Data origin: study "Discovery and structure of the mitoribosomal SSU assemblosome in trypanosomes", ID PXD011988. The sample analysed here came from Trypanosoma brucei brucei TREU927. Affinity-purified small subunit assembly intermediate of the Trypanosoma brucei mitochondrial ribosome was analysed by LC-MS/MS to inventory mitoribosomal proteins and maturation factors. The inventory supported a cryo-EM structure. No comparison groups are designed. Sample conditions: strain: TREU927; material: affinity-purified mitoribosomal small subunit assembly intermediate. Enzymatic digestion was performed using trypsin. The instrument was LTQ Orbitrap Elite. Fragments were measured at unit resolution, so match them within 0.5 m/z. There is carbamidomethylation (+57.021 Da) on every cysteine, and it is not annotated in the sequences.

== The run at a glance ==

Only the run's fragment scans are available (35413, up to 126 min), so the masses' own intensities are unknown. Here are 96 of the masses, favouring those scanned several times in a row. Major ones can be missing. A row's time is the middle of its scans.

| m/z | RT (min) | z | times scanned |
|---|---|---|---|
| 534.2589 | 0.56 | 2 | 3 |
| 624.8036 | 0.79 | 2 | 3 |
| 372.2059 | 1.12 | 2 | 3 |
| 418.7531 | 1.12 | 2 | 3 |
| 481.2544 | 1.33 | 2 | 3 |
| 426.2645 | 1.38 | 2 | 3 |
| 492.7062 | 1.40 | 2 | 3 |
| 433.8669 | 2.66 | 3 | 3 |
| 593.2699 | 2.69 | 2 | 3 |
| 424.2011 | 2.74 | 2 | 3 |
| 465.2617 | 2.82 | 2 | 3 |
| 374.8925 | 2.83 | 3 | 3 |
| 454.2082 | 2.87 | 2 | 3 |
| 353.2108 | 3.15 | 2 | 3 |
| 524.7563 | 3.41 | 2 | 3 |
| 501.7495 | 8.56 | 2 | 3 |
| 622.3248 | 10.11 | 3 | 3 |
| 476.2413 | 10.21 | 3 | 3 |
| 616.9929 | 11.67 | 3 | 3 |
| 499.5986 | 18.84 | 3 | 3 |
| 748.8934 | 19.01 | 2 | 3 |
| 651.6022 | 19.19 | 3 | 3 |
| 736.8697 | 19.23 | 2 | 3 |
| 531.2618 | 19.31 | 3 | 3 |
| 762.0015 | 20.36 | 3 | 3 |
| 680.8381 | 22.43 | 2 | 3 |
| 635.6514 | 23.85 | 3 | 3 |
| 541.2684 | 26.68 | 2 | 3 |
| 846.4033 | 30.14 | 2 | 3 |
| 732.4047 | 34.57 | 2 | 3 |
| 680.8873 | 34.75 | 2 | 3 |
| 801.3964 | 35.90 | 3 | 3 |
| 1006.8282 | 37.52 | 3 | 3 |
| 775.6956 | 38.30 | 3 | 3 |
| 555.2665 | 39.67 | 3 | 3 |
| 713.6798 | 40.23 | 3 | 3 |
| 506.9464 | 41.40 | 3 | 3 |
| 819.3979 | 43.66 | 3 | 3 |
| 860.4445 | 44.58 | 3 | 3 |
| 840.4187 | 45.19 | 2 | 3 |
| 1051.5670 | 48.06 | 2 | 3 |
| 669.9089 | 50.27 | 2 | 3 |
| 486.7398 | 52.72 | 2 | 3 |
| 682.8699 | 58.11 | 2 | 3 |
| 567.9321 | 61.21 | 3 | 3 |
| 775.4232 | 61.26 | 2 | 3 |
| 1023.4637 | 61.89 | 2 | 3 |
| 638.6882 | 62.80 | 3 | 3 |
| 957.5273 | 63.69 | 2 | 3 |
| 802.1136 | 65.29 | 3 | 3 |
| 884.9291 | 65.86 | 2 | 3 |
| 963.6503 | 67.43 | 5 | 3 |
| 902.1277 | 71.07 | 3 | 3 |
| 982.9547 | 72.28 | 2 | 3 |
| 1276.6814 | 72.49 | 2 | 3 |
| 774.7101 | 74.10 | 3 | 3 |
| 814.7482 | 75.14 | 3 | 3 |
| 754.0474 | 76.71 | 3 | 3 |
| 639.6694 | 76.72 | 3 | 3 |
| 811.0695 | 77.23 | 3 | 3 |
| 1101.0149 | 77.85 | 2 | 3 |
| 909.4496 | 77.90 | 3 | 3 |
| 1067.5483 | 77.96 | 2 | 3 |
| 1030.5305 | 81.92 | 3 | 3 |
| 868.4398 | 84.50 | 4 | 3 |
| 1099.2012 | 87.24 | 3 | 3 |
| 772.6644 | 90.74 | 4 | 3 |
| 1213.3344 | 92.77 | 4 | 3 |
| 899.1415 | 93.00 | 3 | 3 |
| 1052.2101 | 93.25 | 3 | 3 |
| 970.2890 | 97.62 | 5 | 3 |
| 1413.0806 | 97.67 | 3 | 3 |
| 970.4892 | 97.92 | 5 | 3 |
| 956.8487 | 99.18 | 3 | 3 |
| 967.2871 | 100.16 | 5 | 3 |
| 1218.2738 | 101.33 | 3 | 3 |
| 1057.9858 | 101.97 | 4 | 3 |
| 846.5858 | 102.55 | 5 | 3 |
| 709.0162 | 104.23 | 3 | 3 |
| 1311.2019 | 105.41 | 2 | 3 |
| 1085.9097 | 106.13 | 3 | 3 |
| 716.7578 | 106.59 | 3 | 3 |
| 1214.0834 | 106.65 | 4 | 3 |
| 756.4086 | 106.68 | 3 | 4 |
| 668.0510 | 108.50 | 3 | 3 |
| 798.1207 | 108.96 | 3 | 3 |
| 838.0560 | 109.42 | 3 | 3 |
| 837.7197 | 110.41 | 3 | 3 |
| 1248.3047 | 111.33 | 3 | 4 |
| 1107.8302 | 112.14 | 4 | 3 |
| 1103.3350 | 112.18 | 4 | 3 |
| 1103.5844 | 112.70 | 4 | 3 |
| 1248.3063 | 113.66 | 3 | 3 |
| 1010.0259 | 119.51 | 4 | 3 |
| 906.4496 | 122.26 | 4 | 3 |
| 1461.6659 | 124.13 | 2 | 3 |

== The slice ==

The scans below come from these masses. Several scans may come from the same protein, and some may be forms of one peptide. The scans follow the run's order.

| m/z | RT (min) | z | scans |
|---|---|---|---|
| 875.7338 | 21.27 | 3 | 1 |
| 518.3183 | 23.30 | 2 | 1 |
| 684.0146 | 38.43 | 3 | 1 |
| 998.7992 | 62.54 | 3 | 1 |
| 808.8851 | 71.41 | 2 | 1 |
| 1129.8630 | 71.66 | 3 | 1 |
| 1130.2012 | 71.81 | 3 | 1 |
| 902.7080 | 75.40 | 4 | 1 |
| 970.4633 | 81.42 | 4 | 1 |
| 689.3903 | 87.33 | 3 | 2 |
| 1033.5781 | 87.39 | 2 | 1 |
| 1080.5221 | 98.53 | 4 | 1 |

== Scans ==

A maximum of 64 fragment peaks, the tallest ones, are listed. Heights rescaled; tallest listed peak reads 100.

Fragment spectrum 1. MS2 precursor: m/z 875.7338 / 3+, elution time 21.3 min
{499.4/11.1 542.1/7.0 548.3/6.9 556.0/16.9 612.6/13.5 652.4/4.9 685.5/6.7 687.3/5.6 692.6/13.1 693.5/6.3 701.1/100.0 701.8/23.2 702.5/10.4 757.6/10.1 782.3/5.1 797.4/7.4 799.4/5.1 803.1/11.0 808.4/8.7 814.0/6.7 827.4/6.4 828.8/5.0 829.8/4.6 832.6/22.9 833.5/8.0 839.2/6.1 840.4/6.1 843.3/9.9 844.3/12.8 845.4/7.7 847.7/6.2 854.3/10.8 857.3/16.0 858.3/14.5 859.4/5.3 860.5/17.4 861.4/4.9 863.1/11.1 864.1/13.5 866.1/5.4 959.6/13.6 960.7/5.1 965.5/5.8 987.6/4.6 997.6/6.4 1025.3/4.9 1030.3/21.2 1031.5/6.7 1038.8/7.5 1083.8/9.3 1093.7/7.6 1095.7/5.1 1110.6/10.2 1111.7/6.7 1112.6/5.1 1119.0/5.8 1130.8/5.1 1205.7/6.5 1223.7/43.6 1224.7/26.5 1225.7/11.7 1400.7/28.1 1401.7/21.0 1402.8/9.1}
Candidates, best first:
1. KAEEGHTEDIIPCIACNHCVNR at M+2 - confident
Protein: 2,4-dienoyl-coa reductase-like protein (Tb07.10C21.490, Q582G9)
Interpreted peaks:
  499.4 b9²⁺
  548.3 y4
  556.0 b10²⁺ or b15³⁺
  612.6 b11²⁺
  685.5 y5
  701.1 y11²⁺
  757.6 y12²⁺
  797.4 b14²⁺
  799.4 y6
  814.0 y13²⁺
  832.6 y21³⁺
  959.6 y7
  960.7 y7 M+1
  997.6 b9
  1030.3 y8
  1031.5 y8 M+1
  1038.8 b18²⁺
  1083.8 y18²⁺
  1110.6 b10
  1111.7 b10 M+1
  1205.7 b11-H2O
  1223.7 b11
  1224.7 b11 M+1
  1400.7 y11
  1401.7 y11 M+1

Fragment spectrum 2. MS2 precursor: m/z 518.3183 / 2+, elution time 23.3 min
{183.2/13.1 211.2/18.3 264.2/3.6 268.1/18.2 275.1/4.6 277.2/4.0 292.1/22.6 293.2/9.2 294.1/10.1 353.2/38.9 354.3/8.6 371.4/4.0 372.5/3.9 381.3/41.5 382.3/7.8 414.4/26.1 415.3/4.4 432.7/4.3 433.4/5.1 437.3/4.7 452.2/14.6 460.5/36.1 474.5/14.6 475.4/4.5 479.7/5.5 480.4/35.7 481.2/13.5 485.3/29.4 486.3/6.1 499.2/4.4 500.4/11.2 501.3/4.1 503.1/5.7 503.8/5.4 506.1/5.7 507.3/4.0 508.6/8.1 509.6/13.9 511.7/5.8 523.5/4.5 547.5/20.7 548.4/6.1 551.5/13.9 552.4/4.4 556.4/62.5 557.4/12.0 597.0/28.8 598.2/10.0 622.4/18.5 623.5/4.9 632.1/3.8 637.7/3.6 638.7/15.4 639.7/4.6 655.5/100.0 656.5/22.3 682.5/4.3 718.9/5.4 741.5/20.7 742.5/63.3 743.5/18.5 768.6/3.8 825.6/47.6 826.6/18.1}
Candidates, best first:
1. PLGIVAAPAAR - confident
Protein: 2,4-dienoyl-coa reductase-like protein (Tb07.10C21.490, Q582G9)
Interpreted peaks:
  183.2 a2
  211.2 b2
  268.1 b3
  381.3 b4
  382.3 b4 M+1
  414.4 y4
  415.3 y4 M+1
  480.4 b5
  481.2 b5 M+1
  485.3 y5
  486.3 y5 M+1
  509.6 p-H2O²⁺
  551.5 b6
  552.4 b6 M+1
  556.4 y6
  557.4 y6 M+1
  622.4 b7
  623.5 b7 M+1
  655.5 y7
  656.5 y7 M+1
  768.6 y8
  825.6 y9
  826.6 y9 M+1

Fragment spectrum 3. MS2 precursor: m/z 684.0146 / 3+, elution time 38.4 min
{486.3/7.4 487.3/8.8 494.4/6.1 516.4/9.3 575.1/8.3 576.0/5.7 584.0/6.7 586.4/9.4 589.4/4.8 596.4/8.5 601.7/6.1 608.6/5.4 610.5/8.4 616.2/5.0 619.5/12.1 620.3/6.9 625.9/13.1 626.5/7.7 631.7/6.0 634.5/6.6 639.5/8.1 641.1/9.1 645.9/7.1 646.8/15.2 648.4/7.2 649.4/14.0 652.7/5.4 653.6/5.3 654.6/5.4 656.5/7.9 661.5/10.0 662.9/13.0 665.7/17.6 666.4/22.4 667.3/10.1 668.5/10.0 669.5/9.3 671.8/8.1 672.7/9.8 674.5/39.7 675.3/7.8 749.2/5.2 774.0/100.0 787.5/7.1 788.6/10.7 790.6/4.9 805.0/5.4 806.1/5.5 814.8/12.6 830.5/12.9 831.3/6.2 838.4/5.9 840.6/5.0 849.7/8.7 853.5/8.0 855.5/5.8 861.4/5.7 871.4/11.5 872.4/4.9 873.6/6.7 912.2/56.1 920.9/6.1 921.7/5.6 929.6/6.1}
Candidates, best first: no reliable match

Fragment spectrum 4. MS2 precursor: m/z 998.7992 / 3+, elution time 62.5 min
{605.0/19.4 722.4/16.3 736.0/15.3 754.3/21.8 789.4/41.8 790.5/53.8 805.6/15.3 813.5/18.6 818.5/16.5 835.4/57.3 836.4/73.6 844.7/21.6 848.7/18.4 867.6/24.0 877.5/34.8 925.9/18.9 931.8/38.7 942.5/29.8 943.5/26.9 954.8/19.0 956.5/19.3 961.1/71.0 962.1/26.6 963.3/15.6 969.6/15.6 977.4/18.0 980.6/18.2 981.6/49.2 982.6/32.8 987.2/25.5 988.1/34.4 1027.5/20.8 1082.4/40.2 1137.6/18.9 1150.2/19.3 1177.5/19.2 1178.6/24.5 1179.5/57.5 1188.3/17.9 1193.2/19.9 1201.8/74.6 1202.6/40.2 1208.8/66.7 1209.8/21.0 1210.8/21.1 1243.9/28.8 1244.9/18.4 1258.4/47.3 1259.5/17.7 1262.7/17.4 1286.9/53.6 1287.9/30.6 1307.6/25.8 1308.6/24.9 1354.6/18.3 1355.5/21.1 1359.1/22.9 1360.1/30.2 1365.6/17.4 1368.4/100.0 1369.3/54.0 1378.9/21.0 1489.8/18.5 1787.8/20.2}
Candidates, best first:
1. DSYSGEGHGEQDLLQAVHEGYEIGYKI - confident
Protein: 2,4-dienoyl-coa reductase-like protein (Tb07.10C21.490, Q582G9)
Interpreted peaks:
  605.0 y10²⁺
  722.4 y6
  736.0 b14-H2O²⁺
  754.3 y13²⁺
  835.4 b16-H2O²⁺
  844.7 b16²⁺
  877.5 y24³⁺
  931.8 y25³⁺
  942.5 y8
  1150.2 y20²⁺
  1178.6 y21²⁺
  1201.8 b22²⁺
  1208.8 y10
  1209.8 y10 M+1
  1258.4 b23²⁺
  1262.7 b12 or y23-H2O²⁺
  1286.9 b24²⁺
  1307.6 y11
  1308.6 y11 M+1
  1359.1 b25-H2O²⁺
  1368.4 b25²⁺
  1378.9 y12

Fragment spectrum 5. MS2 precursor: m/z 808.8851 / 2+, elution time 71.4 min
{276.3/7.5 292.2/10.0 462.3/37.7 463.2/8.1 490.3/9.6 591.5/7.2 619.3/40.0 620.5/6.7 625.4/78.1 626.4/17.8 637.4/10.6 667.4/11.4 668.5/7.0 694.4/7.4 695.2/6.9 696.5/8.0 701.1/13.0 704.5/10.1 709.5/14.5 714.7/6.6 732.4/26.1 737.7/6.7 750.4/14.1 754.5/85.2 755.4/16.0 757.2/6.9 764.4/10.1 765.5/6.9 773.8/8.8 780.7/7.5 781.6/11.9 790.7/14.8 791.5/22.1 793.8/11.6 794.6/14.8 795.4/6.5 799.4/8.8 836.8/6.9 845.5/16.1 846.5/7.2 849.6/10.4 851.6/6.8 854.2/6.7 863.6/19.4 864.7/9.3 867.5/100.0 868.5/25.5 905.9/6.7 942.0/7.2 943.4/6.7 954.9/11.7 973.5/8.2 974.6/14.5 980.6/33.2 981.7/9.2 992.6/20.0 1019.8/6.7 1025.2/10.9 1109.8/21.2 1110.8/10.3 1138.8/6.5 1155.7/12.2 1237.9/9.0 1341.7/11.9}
Candidates, best first:
1. ESYQEILEYWTR - confident
Protein: 2,4-dienoyl-coa reductase-like protein (Tb07.10C21.490, Q582G9)
Interpreted peaks:
  276.3 y2
  462.3 y3
  463.2 y3 M+1
  490.3 b4-H2O
  619.3 b5-H2O or y9²⁺
  625.4 y4
  626.4 y4 M+1
  637.4 b5
  701.1 y10²⁺
  732.4 b6-H2O
  750.4 b6
  754.5 y5
  755.4 y5 M+1
  845.5 b7-H2O
  849.6 y6-H2O
  863.6 b7
  864.7 b7 M+1
  867.5 y6
  868.5 y6 M+1
  974.6 b8-H2O
  980.6 y7
  981.7 y7 M+1
  992.6 b8
  1109.8 y8
  1110.8 y8 M+1
  1155.7 b9
  1341.7 b10

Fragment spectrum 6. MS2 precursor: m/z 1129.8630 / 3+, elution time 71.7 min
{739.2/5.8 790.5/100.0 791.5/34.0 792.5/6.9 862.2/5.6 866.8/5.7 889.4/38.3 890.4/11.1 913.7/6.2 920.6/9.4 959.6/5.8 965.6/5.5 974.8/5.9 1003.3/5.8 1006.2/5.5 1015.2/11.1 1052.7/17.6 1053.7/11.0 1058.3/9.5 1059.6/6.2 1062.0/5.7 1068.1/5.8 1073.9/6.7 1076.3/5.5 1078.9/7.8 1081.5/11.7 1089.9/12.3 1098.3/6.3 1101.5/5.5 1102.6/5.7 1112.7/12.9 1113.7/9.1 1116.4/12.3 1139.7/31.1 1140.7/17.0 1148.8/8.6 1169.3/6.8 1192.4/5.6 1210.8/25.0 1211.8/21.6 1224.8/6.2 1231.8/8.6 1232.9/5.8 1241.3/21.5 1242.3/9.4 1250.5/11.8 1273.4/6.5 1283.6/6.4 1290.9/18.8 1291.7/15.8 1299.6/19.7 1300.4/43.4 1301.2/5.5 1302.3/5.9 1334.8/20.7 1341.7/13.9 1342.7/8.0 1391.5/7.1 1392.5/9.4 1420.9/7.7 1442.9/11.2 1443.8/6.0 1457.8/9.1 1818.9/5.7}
Candidates, best first:
1. FGGVDMLSTSVGMHDSPVQTMASYVPQATFAR - probable
Protein: 2,4-dienoyl-coa reductase-like protein (Tb07.10C21.490, Q582G9)
Interpreted peaks:
  790.5 y7
  791.5 y7 M+1
  889.4 y8
  890.4 y8 M+1
  1015.2 b20-H2O²⁺
  1052.7 y9
  1089.9 b21²⁺
  1139.7 y10
  1140.7 y10 M+1
  1210.8 y11
  1211.8 y11 M+1
  1231.8 y23-H2O²⁺
  1250.5 b24²⁺
  1299.6 b25²⁺
  1334.8 y25²⁺
  1341.7 y12
  1342.7 y12 M+1
  1391.5 y26²⁺
  1442.9 y13
  1443.8 y13 M+1

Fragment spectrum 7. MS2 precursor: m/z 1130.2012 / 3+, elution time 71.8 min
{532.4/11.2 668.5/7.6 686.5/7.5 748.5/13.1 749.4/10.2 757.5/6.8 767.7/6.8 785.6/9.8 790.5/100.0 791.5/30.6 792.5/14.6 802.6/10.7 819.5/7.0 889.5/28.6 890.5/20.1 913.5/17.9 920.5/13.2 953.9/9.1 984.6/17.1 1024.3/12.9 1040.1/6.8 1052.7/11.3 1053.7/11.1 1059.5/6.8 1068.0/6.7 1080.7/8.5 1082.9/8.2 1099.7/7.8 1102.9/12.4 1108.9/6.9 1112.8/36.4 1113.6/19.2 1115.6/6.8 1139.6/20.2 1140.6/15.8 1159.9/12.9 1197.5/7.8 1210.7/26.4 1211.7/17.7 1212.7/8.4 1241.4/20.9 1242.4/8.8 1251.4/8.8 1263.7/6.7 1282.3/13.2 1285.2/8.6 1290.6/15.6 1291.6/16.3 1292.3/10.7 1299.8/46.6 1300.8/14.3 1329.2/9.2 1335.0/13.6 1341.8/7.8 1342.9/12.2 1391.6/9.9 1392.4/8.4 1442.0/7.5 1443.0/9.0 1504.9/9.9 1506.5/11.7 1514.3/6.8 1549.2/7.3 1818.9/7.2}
Candidates, best first:
1. FGGVDMLSTSVGMHDSPVQTMASYVPQATFAR at M+1 - likely
2. FGGVDMLSTSVGMHDSPVQ(deam)TMASYVPQATFAR - unlikely
Either deamidation, or the instrument picked a heavier isotope.
Protein: 2,4-dienoyl-coa reductase-like protein (Tb07.10C21.490, Q582G9)
Interpreted peaks (best match):
  790.5 y7
  791.5 y7 M+1
  802.6 b16-H2O²⁺
  889.5 y8
  1024.3 b20²⁺
  1052.7 y9
  1139.6 y10
  1140.6 y10 M+1
  1197.5 y22²⁺
  1210.7 y11
  1211.7 y11 M+1
  1282.3 y24-H2O²⁺
  1290.6 b25-H2O²⁺
  1299.8 b25²⁺
  1335.0 y25²⁺
  1341.8 y12
  1391.6 y26²⁺ or a14
  1514.3 y28²⁺

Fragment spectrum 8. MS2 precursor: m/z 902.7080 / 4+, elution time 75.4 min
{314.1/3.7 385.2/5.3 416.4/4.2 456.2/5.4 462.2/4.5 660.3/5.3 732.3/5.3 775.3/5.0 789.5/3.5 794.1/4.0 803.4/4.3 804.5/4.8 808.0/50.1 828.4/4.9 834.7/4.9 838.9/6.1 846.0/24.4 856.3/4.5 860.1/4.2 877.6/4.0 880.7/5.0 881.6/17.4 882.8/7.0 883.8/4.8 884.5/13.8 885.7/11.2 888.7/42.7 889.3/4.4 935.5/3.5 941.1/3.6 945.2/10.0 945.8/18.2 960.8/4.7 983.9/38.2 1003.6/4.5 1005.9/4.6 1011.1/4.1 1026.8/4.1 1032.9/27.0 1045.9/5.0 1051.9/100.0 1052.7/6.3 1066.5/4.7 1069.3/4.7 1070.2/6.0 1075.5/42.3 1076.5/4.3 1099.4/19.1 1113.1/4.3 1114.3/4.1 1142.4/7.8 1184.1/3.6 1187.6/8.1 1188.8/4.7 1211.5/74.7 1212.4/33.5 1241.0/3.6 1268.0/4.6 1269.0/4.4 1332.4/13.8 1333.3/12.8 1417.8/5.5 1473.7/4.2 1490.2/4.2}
Candidates, best first:
1. LAEAAGFDGIEIPVSEGALLHNFLSPAVNDRNDR - probable
Protein: 2,4-dienoyl-coa reductase-like protein (Tb07.10C21.490, Q582G9)
Interpreted peaks:
  314.1 b3
  385.2 b4
  456.2 b5
  660.3 b7
  775.3 b8
  789.5 y6
  808.0 y22³⁺
  884.5 y15²⁺
  888.7 y7 or y24³⁺
  941.1 y16²⁺
  983.9 y27³⁺
  1032.9 y28³⁺
  1051.9 y29³⁺
  1075.5 y30³⁺
  1113.1 y20²⁺
  1187.6 b12
  1211.5 y22²⁺
  1332.4 y24²⁺

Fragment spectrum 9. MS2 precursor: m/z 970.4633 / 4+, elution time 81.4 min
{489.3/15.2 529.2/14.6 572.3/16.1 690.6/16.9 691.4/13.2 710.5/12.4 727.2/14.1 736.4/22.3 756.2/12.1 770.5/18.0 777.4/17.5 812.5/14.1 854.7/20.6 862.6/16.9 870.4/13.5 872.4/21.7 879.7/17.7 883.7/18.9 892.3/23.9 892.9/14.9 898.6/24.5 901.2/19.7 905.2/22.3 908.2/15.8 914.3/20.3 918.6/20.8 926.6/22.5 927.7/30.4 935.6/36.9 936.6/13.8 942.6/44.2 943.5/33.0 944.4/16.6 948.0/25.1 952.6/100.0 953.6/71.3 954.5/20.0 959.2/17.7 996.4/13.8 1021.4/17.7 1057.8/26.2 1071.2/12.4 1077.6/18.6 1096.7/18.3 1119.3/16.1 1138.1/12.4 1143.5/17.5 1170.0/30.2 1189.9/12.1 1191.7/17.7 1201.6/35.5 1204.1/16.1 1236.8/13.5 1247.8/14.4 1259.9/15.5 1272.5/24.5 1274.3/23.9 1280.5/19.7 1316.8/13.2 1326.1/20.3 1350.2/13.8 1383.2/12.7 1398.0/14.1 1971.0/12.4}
Candidates, best first: no peptide assigned

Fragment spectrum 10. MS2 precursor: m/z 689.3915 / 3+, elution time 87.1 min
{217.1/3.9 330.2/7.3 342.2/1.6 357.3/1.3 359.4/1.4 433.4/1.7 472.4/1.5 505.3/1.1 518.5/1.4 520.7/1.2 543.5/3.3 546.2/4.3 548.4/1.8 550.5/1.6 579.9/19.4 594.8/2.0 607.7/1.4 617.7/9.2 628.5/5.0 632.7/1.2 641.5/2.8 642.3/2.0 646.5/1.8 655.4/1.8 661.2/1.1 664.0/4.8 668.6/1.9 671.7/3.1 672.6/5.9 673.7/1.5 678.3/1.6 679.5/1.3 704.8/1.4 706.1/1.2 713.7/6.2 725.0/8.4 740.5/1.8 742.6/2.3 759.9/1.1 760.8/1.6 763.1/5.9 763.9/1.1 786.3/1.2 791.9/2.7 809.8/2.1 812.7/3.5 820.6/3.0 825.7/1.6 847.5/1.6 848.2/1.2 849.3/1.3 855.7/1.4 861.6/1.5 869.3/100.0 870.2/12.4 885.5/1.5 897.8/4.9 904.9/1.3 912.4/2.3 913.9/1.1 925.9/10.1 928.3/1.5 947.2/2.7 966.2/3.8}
Candidates, best first:
1. TDIPDVVAEVQKVEAILAR - probable
Protein: Uncharacterized protein (Tb03.5L5.530, Q580U0)
Interpreted peaks:
  217.1 b2
  330.2 b3
  543.5 y5
  579.9 y16³⁺
  617.7 y17³⁺
  628.5 y11²⁺
  641.5 b6
  664.0 y12²⁺
  672.6 y6
  673.7 y6 M+1
  713.7 y13²⁺
  820.6 y15²⁺
  869.3 y16²⁺
  925.9 y17²⁺

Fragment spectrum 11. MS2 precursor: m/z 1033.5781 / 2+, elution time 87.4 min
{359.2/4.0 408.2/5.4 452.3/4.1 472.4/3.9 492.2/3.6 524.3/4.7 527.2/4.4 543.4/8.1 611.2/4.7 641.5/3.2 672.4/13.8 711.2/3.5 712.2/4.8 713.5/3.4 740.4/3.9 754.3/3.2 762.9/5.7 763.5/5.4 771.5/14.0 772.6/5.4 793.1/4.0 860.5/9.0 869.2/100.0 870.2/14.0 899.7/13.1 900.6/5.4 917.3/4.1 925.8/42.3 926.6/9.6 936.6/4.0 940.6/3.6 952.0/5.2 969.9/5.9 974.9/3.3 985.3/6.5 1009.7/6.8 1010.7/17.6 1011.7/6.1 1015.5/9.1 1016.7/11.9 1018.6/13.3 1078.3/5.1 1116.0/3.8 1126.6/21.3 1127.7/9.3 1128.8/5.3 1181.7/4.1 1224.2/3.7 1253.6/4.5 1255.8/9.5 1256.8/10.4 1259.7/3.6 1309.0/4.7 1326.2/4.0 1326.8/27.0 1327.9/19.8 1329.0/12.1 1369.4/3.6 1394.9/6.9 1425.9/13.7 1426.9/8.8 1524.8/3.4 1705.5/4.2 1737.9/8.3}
Same neutral mass as scan 10, in a different charge state and at about the same time. The peaks in common include that scan's b6, y5, y6, y13²⁺, y16²⁺ and y17²⁺.
Candidates, best first:
1. TDIPDVVAEVQKVEAILAR - confident
Protein: Uncharacterized protein (Tb03.5L5.530, Q580U0)
Interpreted peaks:
  359.2 y3
  472.4 y4
  524.3 b5-H2O
  543.4 y5
  641.5 b6
  672.4 y6
  713.5 y13²⁺
  740.4 b7
  771.5 y7
  772.6 y7 M+1
  869.2 y16²⁺
  899.7 y8
  900.6 y8 M+1
  925.8 y17²⁺
  940.6 b9
  1009.7 y9-H2O
  1010.7 y9-NH3
  1011.7 y9-NH3 M+1
  1126.6 y10
  1127.7 y10 M+1
  1255.8 y11
  1309.0 y12-H2O
  1326.8 y12
  1327.9 y12 M+1
  1394.9 b13
  1425.9 y13
  1426.9 y13 M+1
  1524.8 y14

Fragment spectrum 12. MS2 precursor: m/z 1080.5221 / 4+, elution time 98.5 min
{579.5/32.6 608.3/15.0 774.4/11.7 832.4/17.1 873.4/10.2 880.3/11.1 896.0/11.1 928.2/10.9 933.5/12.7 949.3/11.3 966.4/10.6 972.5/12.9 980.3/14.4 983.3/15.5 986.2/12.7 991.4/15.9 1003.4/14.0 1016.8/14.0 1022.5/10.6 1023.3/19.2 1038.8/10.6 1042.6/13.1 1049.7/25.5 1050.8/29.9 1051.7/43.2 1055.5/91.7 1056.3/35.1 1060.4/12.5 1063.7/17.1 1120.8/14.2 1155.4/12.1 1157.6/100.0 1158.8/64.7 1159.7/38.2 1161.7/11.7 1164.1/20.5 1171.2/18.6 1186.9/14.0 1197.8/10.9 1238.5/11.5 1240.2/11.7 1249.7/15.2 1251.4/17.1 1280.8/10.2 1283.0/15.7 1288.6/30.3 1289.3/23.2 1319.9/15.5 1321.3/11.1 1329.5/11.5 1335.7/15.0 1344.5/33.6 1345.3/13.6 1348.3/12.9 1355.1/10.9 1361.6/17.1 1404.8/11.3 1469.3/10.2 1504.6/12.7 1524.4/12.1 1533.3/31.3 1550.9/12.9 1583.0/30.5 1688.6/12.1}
Candidates, best first: none found

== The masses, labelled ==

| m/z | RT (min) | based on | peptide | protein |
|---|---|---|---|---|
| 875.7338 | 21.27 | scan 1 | KAEEGHTEDIIPCIACNHCVNR at M+2 | Tb07.10C21.490 |
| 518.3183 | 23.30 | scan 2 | PLGIVAAPAAR | Tb07.10C21.490 |
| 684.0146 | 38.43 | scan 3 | unassigned | - |
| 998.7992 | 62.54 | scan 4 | DSYSGEGHGEQDLLQAVHEGYEIGYKI | Tb07.10C21.490 |
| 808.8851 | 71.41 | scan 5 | ESYQEILEYWTR | Tb07.10C21.490 |
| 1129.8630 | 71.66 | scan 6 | FGGVDMLSTSVGMHDSPVQTMASYVPQATFAR | Tb07.10C21.490 |
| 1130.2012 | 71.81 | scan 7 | FGGVDMLSTSVGMHDSPVQTMASYVPQATFAR at M+1 (uncertain) | Tb07.10C21.490 |
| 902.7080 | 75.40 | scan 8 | LAEAAGFDGIEIPVSEGALLHNFLSPAVNDRNDR | Tb07.10C21.490 |
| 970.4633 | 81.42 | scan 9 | unassigned | - |
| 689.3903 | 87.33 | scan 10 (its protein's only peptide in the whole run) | TDIPDVVAEVQKVEAILAR | Tb03.5L5.530 (rests on one peptide) |
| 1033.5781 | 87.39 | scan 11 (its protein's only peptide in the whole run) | TDIPDVVAEVQKVEAILAR | Tb03.5L5.530 (rests on one peptide) |
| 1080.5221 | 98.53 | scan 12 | unassigned | - |

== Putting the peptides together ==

- Scans 1, 2, 4, 5, 6, 7 and 8: 6 peptides of 2,4-dienoyl-coa reductase-like protein (Tb07.10C21.490, Q582G9). These scans cover residues 2-12, 172-205, 265-296, 353-374, 452-463 and 700-726 of its 726 residues.